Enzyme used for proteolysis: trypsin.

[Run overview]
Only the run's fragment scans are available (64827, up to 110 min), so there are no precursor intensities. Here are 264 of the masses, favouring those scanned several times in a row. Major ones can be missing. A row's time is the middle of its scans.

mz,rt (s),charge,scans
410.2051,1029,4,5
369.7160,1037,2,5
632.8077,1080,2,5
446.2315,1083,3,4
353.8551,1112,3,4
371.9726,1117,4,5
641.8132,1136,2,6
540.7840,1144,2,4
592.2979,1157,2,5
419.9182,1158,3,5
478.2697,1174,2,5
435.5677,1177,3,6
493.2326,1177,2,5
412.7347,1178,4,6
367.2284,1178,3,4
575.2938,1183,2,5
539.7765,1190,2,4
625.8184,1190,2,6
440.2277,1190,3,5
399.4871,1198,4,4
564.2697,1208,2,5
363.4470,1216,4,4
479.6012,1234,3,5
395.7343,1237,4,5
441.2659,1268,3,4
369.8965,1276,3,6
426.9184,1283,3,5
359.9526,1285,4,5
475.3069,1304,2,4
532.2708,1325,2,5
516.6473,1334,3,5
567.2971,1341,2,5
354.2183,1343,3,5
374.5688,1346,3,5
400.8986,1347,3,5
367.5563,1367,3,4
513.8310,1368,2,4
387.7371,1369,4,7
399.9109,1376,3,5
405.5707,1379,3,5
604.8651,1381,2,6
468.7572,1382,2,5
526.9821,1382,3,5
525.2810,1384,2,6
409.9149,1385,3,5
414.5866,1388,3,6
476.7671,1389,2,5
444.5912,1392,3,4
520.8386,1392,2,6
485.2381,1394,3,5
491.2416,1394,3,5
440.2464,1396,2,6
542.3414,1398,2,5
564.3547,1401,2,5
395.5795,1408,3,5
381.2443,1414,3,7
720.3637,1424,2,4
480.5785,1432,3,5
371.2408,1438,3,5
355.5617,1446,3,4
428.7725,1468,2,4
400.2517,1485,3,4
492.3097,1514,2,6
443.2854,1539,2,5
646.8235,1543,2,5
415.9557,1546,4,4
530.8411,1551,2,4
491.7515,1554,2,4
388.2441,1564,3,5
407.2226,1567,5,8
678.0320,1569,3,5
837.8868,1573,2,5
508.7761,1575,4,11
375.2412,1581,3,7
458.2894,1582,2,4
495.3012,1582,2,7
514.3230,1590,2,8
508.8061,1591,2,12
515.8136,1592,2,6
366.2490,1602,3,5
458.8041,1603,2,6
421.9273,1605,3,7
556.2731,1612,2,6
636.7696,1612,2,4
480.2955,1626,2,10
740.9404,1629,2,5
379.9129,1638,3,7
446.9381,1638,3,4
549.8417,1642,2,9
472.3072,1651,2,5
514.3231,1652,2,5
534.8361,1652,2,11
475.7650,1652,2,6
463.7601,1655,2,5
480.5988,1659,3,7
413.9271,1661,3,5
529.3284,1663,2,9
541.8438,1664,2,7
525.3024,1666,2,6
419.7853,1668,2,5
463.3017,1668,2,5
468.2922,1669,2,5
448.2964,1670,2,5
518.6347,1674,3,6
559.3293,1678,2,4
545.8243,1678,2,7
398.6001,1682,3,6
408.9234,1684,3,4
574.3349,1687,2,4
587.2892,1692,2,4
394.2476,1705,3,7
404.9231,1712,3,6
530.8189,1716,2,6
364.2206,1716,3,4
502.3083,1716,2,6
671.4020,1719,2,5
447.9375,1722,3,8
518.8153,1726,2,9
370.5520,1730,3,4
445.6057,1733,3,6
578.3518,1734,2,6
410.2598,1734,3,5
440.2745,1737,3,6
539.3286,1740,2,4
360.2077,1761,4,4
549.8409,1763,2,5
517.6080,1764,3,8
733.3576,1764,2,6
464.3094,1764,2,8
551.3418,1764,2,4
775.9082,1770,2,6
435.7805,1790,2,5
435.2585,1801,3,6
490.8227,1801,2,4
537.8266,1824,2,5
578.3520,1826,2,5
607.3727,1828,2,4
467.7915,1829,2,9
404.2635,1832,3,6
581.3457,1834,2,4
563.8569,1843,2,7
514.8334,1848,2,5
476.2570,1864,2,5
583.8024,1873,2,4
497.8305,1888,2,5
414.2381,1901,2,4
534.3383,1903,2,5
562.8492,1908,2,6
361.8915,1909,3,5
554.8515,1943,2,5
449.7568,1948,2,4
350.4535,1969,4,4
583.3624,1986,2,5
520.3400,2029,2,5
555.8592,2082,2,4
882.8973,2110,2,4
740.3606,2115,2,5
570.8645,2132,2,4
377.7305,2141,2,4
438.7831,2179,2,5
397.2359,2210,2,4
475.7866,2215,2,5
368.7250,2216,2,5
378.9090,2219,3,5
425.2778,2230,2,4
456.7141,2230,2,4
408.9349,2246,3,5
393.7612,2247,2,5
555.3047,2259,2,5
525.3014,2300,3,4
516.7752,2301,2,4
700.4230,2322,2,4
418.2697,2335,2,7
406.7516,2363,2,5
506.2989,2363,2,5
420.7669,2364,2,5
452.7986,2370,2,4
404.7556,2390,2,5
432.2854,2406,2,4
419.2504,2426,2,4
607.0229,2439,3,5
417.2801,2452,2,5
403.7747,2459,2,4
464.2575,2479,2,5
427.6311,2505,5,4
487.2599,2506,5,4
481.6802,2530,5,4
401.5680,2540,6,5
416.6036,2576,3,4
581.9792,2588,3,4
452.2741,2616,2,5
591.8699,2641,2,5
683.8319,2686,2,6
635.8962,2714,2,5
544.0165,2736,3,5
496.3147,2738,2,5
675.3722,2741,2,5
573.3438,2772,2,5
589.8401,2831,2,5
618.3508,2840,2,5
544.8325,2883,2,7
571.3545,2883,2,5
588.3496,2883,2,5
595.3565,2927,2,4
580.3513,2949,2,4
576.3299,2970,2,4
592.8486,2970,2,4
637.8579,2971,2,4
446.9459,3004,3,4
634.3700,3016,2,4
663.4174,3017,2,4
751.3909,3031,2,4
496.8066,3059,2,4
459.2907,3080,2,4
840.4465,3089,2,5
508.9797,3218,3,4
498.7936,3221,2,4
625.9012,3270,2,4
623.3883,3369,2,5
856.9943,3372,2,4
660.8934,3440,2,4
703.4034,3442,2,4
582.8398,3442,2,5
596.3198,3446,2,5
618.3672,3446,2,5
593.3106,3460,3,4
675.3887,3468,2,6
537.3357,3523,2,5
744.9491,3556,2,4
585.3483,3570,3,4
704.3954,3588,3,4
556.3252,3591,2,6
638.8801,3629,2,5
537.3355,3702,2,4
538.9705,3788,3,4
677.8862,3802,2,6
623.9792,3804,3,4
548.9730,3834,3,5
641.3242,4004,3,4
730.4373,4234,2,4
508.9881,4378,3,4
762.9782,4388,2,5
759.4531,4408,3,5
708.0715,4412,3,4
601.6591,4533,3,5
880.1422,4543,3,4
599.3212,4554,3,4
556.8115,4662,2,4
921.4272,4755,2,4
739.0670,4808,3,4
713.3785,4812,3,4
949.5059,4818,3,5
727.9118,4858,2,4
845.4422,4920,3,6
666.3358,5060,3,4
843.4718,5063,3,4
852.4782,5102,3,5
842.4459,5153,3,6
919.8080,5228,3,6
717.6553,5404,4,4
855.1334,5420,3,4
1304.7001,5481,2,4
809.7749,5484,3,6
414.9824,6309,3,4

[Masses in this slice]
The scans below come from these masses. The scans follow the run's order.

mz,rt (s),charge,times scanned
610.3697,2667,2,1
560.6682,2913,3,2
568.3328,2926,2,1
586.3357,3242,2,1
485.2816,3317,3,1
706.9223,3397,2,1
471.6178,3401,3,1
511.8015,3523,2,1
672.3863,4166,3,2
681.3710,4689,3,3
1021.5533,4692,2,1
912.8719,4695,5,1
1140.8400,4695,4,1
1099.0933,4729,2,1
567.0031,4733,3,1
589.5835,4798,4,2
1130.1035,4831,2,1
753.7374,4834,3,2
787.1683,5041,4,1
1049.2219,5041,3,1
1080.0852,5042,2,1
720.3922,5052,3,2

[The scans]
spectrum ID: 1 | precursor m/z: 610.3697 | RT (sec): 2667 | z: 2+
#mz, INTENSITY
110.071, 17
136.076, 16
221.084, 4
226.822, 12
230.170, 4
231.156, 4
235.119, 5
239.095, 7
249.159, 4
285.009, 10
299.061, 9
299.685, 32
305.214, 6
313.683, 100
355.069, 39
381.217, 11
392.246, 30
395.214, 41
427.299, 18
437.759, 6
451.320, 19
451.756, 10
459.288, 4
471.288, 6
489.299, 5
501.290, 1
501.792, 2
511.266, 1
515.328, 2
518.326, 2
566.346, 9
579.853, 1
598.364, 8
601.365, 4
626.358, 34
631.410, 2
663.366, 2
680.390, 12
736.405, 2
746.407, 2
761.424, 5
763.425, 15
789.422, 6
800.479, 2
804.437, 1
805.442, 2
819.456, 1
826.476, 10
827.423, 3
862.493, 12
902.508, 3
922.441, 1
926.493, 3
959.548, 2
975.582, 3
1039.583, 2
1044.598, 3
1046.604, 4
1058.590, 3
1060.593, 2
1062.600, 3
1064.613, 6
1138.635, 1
Annotated peaks: no assignments
Assignment: unknown
Some peaks fit a peptide that may have been co-isolated: [TMTpro]-SPHYIVM[Oxidation]NDK[TMTpro], charge 3, m/z 610.00; its peaks: y1 451.320, b2 489.299, y2 566.346, b3 626.358, y3 680.390, b4 789.422, y4 827.423, b5 902.508, y5 926.493, y6 1039.583

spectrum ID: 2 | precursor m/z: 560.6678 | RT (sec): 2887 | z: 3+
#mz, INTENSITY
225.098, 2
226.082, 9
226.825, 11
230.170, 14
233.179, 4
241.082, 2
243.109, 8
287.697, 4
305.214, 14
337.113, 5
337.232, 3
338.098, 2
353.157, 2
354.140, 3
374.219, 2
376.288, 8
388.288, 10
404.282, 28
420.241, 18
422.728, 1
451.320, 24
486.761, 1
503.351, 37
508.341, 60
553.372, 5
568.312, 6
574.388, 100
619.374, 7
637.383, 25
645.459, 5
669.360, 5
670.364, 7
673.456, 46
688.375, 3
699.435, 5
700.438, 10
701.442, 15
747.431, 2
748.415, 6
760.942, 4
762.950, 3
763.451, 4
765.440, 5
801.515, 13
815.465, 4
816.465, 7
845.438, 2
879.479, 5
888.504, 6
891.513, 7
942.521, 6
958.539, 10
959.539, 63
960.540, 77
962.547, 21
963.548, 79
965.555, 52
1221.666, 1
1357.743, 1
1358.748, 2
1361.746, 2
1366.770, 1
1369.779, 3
Annotated peaks:
451.320 y1
508.341 y2
637.383 y3
765.440 y4
879.479 y5
404.282 b1
503.351 b2
574.388 b3
673.456 b4
801.515 b5
619.374 y3-H2O
747.431 y4-H2O
748.415 y4-NH3
376.288 a1
645.459 a4
305.214 tag ion
Assignment: [TMTpro]-VVAVQNQQ[Deamidated]GK[TMTpro] (99%)

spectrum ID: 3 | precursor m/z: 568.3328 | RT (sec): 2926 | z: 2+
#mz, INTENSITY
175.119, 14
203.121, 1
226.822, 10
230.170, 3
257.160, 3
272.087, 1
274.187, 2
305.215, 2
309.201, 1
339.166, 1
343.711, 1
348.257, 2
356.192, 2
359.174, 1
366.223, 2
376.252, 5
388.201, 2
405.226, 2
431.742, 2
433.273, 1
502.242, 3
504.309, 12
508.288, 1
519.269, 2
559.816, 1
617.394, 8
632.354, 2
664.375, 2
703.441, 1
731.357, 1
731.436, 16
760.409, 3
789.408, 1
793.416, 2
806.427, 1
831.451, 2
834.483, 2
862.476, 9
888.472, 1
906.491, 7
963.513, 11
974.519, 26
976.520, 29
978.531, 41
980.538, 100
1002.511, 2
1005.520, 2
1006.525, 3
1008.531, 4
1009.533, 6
Annotated peaks:
175.119 y1
274.187 y2
405.226 y3
519.269 y4
632.354 y5
760.409 y6
376.252 b1
504.309 b2
617.394 b3
731.436 b4
862.476 b5
257.160 y2-NH3
388.201 y3-NH3
502.242 y4-NH3
348.257 a1
703.441 a4
834.483 a5
559.816 parent-NH3++
356.192 int(QLN)
359.174 int(LNM)
305.215 tag ion
Assignment: [TMTpro]-AQLNMVR (99%)

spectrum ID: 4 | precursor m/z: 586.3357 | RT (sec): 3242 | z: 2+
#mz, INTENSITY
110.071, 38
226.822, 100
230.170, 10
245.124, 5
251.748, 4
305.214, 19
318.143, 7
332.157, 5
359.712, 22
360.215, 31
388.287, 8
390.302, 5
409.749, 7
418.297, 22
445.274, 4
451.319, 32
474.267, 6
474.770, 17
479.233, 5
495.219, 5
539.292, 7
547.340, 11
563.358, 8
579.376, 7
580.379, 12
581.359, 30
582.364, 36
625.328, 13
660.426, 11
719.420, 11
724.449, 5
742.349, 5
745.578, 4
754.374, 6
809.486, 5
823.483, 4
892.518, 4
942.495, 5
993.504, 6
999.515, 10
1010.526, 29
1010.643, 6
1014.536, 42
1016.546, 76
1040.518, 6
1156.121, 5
Annotated peaks:
625.328 y5
754.374 y6
418.297 b1
547.340 b2
660.426 b3
823.483 b4
245.124 y2-NH3
332.157 y3-NH3
495.219 y4-NH3
892.518 b5-H2O
390.302 a1
305.214 tag ion
Assignment: [TMTpro]-IEIYSSR (90%)

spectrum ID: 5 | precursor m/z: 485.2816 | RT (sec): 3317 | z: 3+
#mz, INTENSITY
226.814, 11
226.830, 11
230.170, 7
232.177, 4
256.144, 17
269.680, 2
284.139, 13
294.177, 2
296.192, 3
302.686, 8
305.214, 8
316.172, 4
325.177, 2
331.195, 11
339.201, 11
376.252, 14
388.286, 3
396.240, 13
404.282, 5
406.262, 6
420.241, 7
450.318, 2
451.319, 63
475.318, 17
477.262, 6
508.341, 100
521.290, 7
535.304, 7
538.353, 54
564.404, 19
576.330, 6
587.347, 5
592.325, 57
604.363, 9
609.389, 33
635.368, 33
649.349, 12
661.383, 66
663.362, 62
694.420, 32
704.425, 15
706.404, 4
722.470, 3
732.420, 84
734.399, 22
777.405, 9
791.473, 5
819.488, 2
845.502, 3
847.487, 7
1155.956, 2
Annotated peaks:
451.319 y1
508.341 y2
694.420 y3
791.473 y4
396.240 y4++
406.262 b1
535.304 b2
592.325 b3
663.362 b4
339.201 y3-NH3++
635.368 a4
305.214 tag ion
Assignment: [TMTpro]-TEGAPWGK[TMTpro] (99%)
Another precursor seems to contribute: [TMTpro]-AVEGALASK[TMTpro], charge 3, m/z 485.30; its peaks: b2 475.318, y2 538.353, b3 604.363, y3 609.389, b4 661.383, y4 722.470, b5 732.420, b6 845.502

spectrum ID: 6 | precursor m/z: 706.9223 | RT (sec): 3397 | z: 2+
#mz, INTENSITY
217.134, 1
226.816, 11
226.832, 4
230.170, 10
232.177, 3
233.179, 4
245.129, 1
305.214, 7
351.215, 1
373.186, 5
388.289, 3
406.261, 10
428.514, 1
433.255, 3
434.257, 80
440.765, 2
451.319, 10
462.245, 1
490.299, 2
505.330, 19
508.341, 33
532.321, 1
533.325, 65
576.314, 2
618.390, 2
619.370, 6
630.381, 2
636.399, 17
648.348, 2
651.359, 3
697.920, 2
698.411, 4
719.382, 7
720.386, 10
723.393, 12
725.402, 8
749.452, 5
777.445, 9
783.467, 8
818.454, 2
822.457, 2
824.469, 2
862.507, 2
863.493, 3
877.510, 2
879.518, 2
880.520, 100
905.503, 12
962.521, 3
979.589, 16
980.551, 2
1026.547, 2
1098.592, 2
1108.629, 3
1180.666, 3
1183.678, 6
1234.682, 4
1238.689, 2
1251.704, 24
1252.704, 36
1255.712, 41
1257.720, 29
Annotated peaks:
451.319 y1
508.341 y2
636.399 y3
783.467 y4
880.520 y5
440.765 y5++
979.589 y6
490.299 y6++
434.257 b1
533.325 b2
630.381 b3
777.445 b4
905.503 b5
962.521 b6
618.390 y3-H2O
619.370 y3-NH3
863.493 y5-NH3
406.261 a1
505.330 a2
749.452 a4
877.510 a5
697.920 parent-H2O++
698.411 parent-NH3++
217.134 int(PF-CO)
245.129 int(PF)
373.186 int(PFQ)
305.214 tag ion
Assignment: [TMTpro]-EVPFQGK[TMTpro] (99%)

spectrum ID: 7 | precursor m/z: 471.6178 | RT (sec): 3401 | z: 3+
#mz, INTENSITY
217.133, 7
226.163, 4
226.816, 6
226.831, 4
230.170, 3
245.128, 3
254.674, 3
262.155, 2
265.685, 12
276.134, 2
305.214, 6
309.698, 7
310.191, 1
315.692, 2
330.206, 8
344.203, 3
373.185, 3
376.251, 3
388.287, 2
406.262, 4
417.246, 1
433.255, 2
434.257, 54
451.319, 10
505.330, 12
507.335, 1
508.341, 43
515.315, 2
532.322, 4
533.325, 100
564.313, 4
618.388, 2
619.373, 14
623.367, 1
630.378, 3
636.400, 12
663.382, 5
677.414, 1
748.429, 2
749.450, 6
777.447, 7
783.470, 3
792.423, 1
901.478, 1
Same neutral mass as scan 6, at another charge and at about the same time. Recurring here: scan 6's b1, b2, b3, b4, y1, y2, y3 and y4.
Annotated peaks:
451.319 y1
226.163 y1++
508.341 y2
254.674 y2++
636.400 y3
783.470 y4
434.257 b1
533.325 b2
630.378 b3
777.447 b4
618.388 y3-H2O
619.373 y3-NH3
310.191 y3-NH3++
515.315 b2-H2O
406.262 a1
505.330 a2
749.450 a4
217.133 int(PF-CO)
245.128 int(PF)
276.134 int(FQ)
373.185 int(PFQ)
305.214 tag ion
Assignment: [TMTpro]-EVPFQGK[TMTpro] (99%)

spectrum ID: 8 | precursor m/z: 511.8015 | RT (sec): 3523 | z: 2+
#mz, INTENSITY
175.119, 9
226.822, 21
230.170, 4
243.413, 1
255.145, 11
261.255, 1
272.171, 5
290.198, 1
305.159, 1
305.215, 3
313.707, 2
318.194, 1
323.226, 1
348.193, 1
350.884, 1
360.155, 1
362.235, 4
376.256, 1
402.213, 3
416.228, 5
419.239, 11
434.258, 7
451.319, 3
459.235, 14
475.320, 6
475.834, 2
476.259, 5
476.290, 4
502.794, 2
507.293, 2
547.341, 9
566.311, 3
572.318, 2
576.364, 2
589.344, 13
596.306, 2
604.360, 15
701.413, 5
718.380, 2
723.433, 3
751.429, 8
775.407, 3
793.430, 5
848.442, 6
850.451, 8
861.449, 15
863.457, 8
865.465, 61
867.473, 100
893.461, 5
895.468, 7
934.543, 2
Annotated peaks: no assignments
Assignment: not identified

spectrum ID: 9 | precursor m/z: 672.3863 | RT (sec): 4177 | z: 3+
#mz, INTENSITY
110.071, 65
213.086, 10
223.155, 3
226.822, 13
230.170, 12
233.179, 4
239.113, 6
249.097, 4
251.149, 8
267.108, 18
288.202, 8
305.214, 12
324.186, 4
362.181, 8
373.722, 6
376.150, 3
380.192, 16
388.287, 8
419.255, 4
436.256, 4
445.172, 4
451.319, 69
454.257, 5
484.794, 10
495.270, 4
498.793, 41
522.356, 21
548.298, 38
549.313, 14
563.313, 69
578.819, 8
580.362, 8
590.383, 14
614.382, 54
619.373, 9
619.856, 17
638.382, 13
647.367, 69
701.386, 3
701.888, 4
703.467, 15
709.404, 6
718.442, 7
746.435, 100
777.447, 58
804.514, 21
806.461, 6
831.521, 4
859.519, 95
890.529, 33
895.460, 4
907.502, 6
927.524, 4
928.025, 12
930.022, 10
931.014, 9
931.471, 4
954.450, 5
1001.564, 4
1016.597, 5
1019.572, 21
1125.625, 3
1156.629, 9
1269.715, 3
Annotated peaks:
451.319 y1
614.382 y2
777.447 y3
890.529 y4
1019.572 y5
1156.629 y6
578.819 y6++
1269.715 y7
419.255 b2
548.298 b3
647.367 b4
746.435 b5
859.519 b6
498.793 b7++
1125.625 b8
563.313 b8++
619.856 b9++
701.386 b10++
1001.564 y5-H2O
619.373 a4
718.442 a5
831.521 a6
223.155 int(LH-CO)
239.113 int(HE-CO)
249.097 int(HE-H2O)
251.149 int(LH)
267.108 int(HE)
362.181 int(LHE-H2O)
380.192 int(LHE)
110.071 Imm-H
305.214 tag ion
701.888 b10++ isotope
Assignment: [TMTpro]-GGEVVLHEIYYK[TMTpro] (99%)

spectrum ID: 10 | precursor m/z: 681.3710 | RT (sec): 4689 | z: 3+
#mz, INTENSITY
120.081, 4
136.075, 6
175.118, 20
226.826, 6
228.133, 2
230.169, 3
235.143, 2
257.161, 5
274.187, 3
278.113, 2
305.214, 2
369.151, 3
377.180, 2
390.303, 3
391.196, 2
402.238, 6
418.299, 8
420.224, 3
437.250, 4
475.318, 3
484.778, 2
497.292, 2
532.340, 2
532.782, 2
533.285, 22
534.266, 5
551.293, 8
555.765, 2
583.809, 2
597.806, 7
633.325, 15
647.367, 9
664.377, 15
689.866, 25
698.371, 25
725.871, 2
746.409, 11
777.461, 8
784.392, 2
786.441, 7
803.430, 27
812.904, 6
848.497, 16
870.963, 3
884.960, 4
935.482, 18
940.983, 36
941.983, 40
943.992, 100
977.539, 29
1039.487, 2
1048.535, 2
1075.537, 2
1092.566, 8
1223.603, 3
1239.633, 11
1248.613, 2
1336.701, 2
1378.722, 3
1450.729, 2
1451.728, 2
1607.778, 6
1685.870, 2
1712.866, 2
Annotated peaks:
175.118 y1
274.187 y2
437.250 y3
551.293 y4
664.377 y5
777.461 y6
848.497 y7
977.539 y8
1092.566 y9
1239.633 y10
698.371 y11++
784.392 y13++
812.904 y14++
418.299 b1
475.318 b2
532.340 b3
647.367 b4
402.238 b5++
533.285 b7++
597.806 b8++
633.325 b9++
1378.722 b10
689.866 b10++
746.409 b11++
803.430 b12++
884.960 b13++
257.161 y2-NH3
420.224 y3-NH3
534.266 y4-NH3
1075.537 y9-NH3
1607.778 y14-NH3
786.441 b5-NH3
1048.535 b7-NH3
1248.613 b9-NH3
390.303 a1
228.133 int(IN)
278.113 int(NY)
377.180 int(NYV)
391.196 int(INY)
120.081 Imm-F
136.075 Imm-Y
305.214 tag ion
Assignment: [TMTpro]-IGGDRFDEAIINYVR (99%)

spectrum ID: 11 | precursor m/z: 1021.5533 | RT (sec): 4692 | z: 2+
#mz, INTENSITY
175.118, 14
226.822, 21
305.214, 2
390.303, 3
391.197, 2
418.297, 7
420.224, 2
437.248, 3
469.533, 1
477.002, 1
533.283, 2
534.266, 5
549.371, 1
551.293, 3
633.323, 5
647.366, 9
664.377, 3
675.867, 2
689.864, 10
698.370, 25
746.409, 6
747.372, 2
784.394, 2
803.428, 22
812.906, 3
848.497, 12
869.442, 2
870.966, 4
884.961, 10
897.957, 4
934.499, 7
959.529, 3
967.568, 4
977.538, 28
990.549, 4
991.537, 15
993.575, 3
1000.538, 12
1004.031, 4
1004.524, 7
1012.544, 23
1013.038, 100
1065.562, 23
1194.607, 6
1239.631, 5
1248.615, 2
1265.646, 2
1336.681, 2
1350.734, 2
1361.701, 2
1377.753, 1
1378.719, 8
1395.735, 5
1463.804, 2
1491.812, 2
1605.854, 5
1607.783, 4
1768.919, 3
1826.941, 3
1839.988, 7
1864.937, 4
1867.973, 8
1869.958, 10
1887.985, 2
Same neutral mass as scan 10, in a different charge state and at about the same time. Recurring here: scan 10's y4, y5, y7, y8, y10, y11++, y13++ and y14++.
Annotated peaks:
175.118 y1
437.248 y3
551.293 y4
664.377 y5
848.497 y7
977.538 y8
1239.631 y10
1395.735 y11
698.370 y11++
784.394 y13++
812.906 y14++
418.297 b1
647.366 b4
1065.562 b7
533.283 b7++
1194.607 b8
1265.646 b9
633.323 b9++
1378.719 b10
689.864 b10++
1491.812 b11
746.409 b11++
1605.854 b12
803.428 b12++
1768.919 b13
884.961 b13++
1867.973 b14
934.499 b14++
420.224 y3-NH3
534.266 y4-NH3
959.529 y8-H2O
747.372 y12-NH3++
1607.783 y14-NH3
1248.615 b9-NH3
1361.701 b10-NH3
390.303 a1
1350.734 a10
1463.804 a11
1839.988 a14
1012.544 parent-H2O++
1013.038 parent-NH3++
391.197 int(INY)
305.214 tag ion
Assignment: [TMTpro]-IGGDRFDEAIINYVR (99%)

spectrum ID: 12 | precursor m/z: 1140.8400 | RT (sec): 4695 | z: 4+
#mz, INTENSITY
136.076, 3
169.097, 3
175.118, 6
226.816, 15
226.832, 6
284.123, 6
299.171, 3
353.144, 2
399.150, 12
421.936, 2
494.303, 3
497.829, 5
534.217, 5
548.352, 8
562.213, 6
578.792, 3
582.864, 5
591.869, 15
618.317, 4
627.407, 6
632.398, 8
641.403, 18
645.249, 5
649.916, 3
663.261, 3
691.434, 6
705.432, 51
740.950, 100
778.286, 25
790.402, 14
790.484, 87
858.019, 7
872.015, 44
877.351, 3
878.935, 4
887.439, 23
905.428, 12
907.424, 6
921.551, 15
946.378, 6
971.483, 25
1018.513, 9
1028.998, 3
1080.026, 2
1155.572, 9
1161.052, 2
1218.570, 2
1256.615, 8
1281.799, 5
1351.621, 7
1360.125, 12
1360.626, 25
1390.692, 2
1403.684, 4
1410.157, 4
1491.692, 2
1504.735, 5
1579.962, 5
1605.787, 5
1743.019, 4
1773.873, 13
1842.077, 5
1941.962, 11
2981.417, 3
Annotated peaks:
175.118 y1
618.317 y5
790.402 y7
905.428 y8
1018.513 y9
1155.572 y10
1256.615 y11
1403.684 y12
1504.735 y13
1605.787 y14
1773.873 y16
887.439 y16++
1941.962 y18
971.483 y18++
1028.998 y19++
1161.052 y21++
1218.570 y22++
1360.125 y25++
497.829 b4++
548.352 b5++
591.869 b6++
1281.799 b7
641.403 b7++
705.432 b8++
740.950 b9++
1579.962 b10
790.484 b10++
1743.019 b11
872.015 b11++
1842.077 b12
921.551 b12++
1351.621 y25-NH3++
582.864 b6-H2O++
632.398 b7-H2O++
169.097 int(PA)
284.123 int(PAD)
299.171 int(VQA)
399.150 int(PADD)
562.213 int(PADDY)
663.261 int(PADDYT)
136.076 Imm-Y
1360.626 y25++ isotope
Assignment: [TMTpro]-K[TMTpro]GSITSVQAVYVPADDYTDPAPATTFTHLDATTNLDR (99%)

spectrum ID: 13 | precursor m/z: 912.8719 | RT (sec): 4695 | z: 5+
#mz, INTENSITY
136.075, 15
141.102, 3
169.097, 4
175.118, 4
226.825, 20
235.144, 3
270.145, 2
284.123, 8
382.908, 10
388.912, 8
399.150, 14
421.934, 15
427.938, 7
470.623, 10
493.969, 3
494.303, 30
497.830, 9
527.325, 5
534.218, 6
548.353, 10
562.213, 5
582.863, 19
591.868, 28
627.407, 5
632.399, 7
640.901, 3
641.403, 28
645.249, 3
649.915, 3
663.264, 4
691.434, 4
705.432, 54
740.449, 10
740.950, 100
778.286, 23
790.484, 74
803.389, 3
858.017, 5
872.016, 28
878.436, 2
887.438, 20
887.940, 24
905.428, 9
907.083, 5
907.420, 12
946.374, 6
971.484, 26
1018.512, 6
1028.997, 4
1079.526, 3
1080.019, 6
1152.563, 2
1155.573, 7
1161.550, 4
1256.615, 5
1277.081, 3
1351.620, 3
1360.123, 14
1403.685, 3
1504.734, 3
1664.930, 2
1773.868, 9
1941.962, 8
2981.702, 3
The same neutral mass as scan 12, in a different charge state and at about the same time. The peaks in common include scan 12's y12, y13, y16, y16++, y18, y18++, y19++ and y25++.
Annotated peaks:
175.118 y1
905.428 y8
1018.512 y9
1155.573 y10
1256.615 y11
1403.685 y12
1504.734 y13
803.389 y14++
1773.868 y16
887.438 y16++
1941.962 y18
971.484 y18++
1028.997 y19++
1079.526 y20++
1360.123 y25++
907.083 y25+++
497.830 b4++
548.353 b5++
591.868 b6++
641.403 b7++
705.432 b8++
740.950 b9++
790.484 b10++
872.016 b11++
878.436 y16-H2O++
1351.620 y25-NH3++
582.863 b6-H2O++
632.399 b7-H2O++
141.102 int(PA-CO)
169.097 int(PA)
270.145 int(PAT)
284.123 int(PAD)
399.150 int(PADD)
562.213 int(PADDY)
663.264 int(PADDYT)
136.075 Imm-Y
887.940 y16++ isotope
907.420 y25+++ isotope
1080.019 y20++ isotope
Assignment: [TMTpro]-K[TMTpro]GSITSVQAVYVPADDYTDPAPATTFTHLDATTNLDR (99%)

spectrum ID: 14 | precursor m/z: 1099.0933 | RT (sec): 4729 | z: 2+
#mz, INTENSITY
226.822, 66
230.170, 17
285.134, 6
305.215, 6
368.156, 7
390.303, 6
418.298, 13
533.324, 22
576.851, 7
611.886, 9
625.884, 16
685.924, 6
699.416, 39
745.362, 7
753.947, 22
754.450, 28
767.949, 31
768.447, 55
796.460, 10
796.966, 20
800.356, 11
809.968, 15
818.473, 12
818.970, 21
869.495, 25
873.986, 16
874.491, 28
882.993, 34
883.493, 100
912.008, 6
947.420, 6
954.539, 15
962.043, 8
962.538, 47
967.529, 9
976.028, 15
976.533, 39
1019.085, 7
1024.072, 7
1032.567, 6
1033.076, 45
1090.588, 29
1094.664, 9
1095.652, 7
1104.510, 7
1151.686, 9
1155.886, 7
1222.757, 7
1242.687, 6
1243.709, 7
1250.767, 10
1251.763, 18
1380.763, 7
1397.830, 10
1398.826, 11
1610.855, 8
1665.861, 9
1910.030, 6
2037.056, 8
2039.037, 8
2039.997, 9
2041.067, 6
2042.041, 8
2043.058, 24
Annotated peaks:
800.356 y6
947.420 y7
418.298 b1
533.324 b2
1094.664 b4
1151.686 b5
1250.767 b6
625.884 b6++
1397.830 b7
699.416 b7++
767.949 b8++
818.473 b9++
882.993 b10++
976.028 b11++
1032.567 b12++
809.968 b9-NH3++
873.986 b10-H2O++
874.491 b10-NH3++
967.529 b11-NH3++
1024.072 b12-NH3++
390.303 a1
1222.757 a6
1090.588 parent-NH3++
368.156 int(HTE)
305.215 tag ion
768.447 b8++ isotope
818.970 b9++ isotope
1398.826 b7 isotope
Assignment: [TMTpro]-IDK[TMTpro]EGVFHTEWLD (99%)

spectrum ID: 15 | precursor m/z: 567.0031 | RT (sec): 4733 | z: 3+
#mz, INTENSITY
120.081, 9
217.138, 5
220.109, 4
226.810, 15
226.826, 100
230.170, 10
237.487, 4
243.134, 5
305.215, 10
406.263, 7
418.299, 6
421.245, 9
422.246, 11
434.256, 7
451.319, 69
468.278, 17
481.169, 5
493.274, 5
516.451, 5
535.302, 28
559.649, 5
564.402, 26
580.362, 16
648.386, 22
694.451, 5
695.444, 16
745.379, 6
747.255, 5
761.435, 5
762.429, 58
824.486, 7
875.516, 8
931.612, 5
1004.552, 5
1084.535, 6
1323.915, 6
Annotated peaks:
451.319 y1
564.402 y2
695.444 y3
824.486 y4
406.263 b1
535.302 b2
648.386 b3
762.429 b4
875.516 b5
1004.552 b6
243.134 int(EL)
305.215 tag ion
Assignment: [TMTpro]-TELNIEMLK[TMTpro] (99%)

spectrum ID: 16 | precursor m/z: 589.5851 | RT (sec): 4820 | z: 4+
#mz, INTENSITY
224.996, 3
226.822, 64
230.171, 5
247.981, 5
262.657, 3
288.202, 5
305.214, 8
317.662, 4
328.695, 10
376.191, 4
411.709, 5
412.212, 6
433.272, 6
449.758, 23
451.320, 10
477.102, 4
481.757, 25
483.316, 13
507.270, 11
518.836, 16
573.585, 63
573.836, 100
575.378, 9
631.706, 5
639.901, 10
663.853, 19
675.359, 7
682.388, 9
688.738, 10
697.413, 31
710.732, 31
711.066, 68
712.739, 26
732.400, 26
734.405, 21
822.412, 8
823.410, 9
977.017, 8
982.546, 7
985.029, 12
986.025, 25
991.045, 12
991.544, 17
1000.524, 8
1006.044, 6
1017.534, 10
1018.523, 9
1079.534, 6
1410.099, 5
Annotated peaks:
288.202 y2
481.757 y7++
483.316 b3++
518.836 b4++
575.378 b5++
639.901 b6++
697.413 b7++
449.758 y7-CH4SO++
573.585 parent-CH4SO++++
305.214 tag ion
573.836 parent-CH4SO++++ isotope
Assignment: [TMTpro]-LK[TMTpro]DALEDLEREM[Oxidation]IR (90%)

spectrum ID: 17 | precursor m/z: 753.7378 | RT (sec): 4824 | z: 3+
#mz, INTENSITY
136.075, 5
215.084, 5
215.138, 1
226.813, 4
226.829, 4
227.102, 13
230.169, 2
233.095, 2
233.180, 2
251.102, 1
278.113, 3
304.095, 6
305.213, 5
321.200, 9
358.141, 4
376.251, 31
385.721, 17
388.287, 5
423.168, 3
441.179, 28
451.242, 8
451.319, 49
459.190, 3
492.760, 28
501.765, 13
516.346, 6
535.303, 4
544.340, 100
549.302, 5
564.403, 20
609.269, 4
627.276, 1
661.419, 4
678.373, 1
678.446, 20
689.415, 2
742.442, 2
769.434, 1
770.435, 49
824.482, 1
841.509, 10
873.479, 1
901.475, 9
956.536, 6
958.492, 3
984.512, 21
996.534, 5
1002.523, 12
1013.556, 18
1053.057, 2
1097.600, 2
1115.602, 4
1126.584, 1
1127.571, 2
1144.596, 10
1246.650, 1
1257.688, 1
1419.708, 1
Annotated peaks:
451.319 y1
564.403 y2
678.446 y3
841.509 y4
956.536 y5
1013.556 y6
1144.596 y7
1257.688 y8
376.251 b1
544.340 b3
770.435 b5
901.475 b6
1002.523 b7
1115.602 b8
1246.650 b9
661.419 y3-NH3
824.482 y4-NH3
996.534 y6-NH3
1126.584 y7-H2O
1127.571 y7-NH3
984.512 b7-H2O
1097.600 b8-H2O
516.346 a3
742.442 a5
873.479 a6
215.084 int(MT-H2O)
215.138 int(TI)
227.102 int(PE)
233.095 int(MT)
278.113 int(YN)
304.095 int(MGD)
358.141 int(PEM)
459.190 int(PEMT)
627.276 int(PAPEMT)
136.075 Imm-Y
305.213 tag ion
Assignment: [TMTpro]-APAPEMTIMGDYNLK[TMTpro] (99%)

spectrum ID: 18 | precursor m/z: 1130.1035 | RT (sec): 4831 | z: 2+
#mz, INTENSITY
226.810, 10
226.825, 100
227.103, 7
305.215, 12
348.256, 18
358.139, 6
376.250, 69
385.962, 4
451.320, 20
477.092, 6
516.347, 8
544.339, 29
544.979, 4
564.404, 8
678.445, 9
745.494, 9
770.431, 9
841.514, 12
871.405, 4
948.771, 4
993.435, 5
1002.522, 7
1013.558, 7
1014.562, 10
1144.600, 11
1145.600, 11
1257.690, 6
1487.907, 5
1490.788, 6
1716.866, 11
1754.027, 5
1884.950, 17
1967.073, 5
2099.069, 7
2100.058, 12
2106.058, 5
The same neutral mass as scan 17, at another charge and at about the same time. Recurring here: scan 17's b7, y1, y2, y3, y4, y6, y7 and y8.
Annotated peaks:
451.320 y1
564.404 y2
678.445 y3
841.514 y4
1013.558 y6
1144.600 y7
1257.690 y8
376.250 b1
544.339 b3
770.431 b5
1002.522 b7
348.256 a1
516.347 a3
227.103 int(PE)
305.215 tag ion
1145.600 y7 isotope
Assignment: [TMTpro]-APAPEMTIMGDYNLK[TMTpro] (99%)

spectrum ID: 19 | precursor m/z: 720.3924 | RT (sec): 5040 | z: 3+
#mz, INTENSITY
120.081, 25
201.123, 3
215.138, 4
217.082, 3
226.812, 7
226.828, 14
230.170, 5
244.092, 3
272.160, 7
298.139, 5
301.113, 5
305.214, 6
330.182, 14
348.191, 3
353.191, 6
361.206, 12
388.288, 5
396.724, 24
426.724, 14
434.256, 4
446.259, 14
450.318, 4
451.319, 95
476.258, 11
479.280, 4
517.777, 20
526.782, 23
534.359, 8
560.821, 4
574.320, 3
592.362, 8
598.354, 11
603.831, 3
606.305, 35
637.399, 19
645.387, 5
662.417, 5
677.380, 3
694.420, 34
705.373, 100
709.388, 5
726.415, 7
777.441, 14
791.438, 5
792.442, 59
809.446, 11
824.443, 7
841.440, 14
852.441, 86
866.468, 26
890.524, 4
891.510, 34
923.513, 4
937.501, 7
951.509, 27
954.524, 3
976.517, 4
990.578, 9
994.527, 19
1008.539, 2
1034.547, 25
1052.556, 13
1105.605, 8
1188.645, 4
Annotated peaks:
451.319 y1
637.399 y2
694.420 y3
809.446 y4
866.468 y5
937.501 y6
994.527 y7
777.441 y12++
434.256 b1
606.305 b3
705.373 b4
852.441 b5
951.509 b6
1052.556 b7
791.438 y4-H2O
976.517 y7-H2O
1034.547 b7-H2O
677.380 a4
824.443 a5
923.513 a6
201.123 int(VT)
215.138 int(TL)
244.092 int(AGD)
272.160 int(TLG)
301.113 int(GAGD)
330.182 int(FVT-H2O)
348.191 int(FVT)
120.081 Imm-F
305.214 tag ion
Assignment: [TMTpro]-EGDVFVTLGAGDGWK[TMTpro] (99%)

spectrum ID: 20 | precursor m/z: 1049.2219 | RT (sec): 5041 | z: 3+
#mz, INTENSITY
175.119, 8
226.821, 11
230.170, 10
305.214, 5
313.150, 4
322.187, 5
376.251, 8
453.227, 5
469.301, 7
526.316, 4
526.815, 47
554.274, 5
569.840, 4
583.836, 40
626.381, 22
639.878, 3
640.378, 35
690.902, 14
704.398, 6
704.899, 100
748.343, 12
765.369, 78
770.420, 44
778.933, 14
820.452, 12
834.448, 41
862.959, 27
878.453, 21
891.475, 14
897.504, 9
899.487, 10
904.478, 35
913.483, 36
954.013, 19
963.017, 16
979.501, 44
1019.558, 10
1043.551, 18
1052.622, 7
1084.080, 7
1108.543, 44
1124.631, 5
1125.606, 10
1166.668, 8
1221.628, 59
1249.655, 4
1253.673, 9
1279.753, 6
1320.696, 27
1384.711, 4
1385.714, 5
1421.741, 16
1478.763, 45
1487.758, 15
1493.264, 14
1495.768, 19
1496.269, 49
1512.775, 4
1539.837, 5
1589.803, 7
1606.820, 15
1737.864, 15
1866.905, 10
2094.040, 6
Annotated peaks:
175.119 y1
322.187 y2
453.227 y3
554.274 y4
765.369 y6
878.453 y7
979.501 y8
1108.543 y9
1221.628 y10
1320.696 y11
1421.741 y12
1478.763 y13
1606.820 y14
1737.864 y15
1866.905 y16
2094.040 y18
1385.714 y21++
376.251 b1
469.301 b3++
1052.622 b4
526.815 b4++
1166.668 b5
583.836 b5++
1279.753 b6
640.378 b6++
704.899 b7++
1539.837 b8
770.420 b8++
834.448 b9++
862.959 b10++
913.483 b11++
963.017 b12++
1019.558 b13++
1084.080 b14++
748.343 y6-NH3
1589.803 y14-NH3
904.478 b11-H2O++
954.013 b12-H2O++
1125.606 b15-H2O++
1043.551 parent-NH3+++
313.150 int(PNT)
305.214 tag ion
Assignment: [TMTpro]-AK[TMTpro]EDNIEMQGTVLETLPNTMFR (99%)

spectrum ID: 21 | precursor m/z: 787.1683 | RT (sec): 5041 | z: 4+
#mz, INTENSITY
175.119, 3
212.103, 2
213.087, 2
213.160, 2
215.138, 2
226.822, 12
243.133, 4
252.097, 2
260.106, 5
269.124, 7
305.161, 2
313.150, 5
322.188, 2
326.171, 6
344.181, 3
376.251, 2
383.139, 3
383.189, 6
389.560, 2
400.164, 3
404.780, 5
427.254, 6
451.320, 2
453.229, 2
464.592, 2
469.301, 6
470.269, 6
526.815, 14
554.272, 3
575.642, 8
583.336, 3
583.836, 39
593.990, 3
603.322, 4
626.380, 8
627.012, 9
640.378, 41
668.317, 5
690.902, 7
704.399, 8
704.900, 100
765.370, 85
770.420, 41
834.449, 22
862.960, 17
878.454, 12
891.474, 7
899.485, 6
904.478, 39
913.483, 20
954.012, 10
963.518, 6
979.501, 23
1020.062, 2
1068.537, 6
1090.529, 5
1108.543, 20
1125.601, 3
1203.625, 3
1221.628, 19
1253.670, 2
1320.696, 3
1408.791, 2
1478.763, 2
Same neutral mass as scan 20, at another charge and at about the same time. Recurring here: that scan's y4, y6, y7, y8, y9, y10, y11 and y13.
Annotated peaks:
175.119 y1
322.188 y2
453.229 y3
554.272 y4
668.317 y5
765.370 y6
383.189 y6++
878.454 y7
979.501 y8
1108.543 y9
1221.628 y10
1320.696 y11
1478.763 y13
376.251 b1
404.780 b2++
469.301 b3++
526.815 b4++
583.836 b5++
640.378 b6++
1408.791 b7
704.900 b7++
770.420 b8++
834.449 b9++
862.960 b10++
913.483 b11++
305.161 y2-NH3
1090.529 y9-H2O
1203.625 y10-H2O
904.478 b11-H2O++
954.012 b12-H2O++
1125.601 b15-H2O++
212.103 int(PN)
213.160 int(VL)
215.138 int(TL)
243.133 int(IE)
260.106 int(MQ)
313.150 int(PNT)
326.171 int(LET-H2O)
344.181 int(LET)
Assignment: [TMTpro]-AK[TMTpro]EDNIEMQGTVLETLPNTMFR (99%)

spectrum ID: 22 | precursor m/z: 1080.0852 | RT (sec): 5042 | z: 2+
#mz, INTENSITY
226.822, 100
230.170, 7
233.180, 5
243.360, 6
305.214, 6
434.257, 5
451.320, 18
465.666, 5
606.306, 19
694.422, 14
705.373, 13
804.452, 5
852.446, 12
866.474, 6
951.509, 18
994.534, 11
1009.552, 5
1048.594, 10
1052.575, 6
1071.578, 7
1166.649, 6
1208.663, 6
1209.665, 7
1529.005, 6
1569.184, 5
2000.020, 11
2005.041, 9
Same neutral mass as scan 19, in a different charge state and at about the same time. Recurring here: scan 19's b4, b5, b6, b7, y1, y3, y5 and y7.
Annotated peaks:
451.320 y1
694.422 y3
866.474 y5
994.534 y7
1208.663 y9
434.257 b1
606.306 b3
705.373 b4
852.446 b5
951.509 b6
1052.575 b7
1071.578 parent-NH3++
305.214 tag ion
1209.665 y9 isotope
Assignment: [TMTpro]-EGDVFVTLGAGDGWK[TMTpro] (99%)

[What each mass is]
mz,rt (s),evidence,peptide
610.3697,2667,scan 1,unlabelled
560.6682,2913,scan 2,[TMTpro]-VVAVQNQQ[Deamidated]GK[TMTpro]
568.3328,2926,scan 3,[TMTpro]-AQLNMVR
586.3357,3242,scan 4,[TMTpro]-IEIYSSR
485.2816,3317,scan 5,[TMTpro]-TEGAPWGK[TMTpro]
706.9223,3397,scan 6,[TMTpro]-EVPFQGK[TMTpro]
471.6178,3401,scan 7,[TMTpro]-EVPFQGK[TMTpro]
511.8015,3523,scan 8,unlabelled
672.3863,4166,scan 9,[TMTpro]-GGEVVLHEIYYK[TMTpro]
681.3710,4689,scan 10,[TMTpro]-IGGDRFDEAIINYVR
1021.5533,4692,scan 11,[TMTpro]-IGGDRFDEAIINYVR
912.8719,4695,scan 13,[TMTpro]-K[TMTpro]GSITSVQAVYVPADDYTDPAPATTFTHLDATTNLDR
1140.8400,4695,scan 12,[TMTpro]-K[TMTpro]GSITSVQAVYVPADDYTDPAPATTFTHLDATTNLDR
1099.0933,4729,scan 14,[TMTpro]-IDK[TMTpro]EGVFHTEWLD
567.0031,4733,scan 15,[TMTpro]-TELNIEMLK[TMTpro]
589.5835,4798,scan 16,[TMTpro]-LK[TMTpro]DALEDLEREM[Oxidation]IR
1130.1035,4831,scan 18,[TMTpro]-APAPEMTIMGDYNLK[TMTpro]
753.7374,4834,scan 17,[TMTpro]-APAPEMTIMGDYNLK[TMTpro]
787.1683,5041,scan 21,[TMTpro]-AK[TMTpro]EDNIEMQGTVLETLPNTMFR
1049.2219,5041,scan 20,[TMTpro]-AK[TMTpro]EDNIEMQGTVLETLPNTMFR
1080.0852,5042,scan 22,[TMTpro]-EGDVFVTLGAGDGWK[TMTpro]
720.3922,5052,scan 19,[TMTpro]-EGDVFVTLGAGDGWK[TMTpro]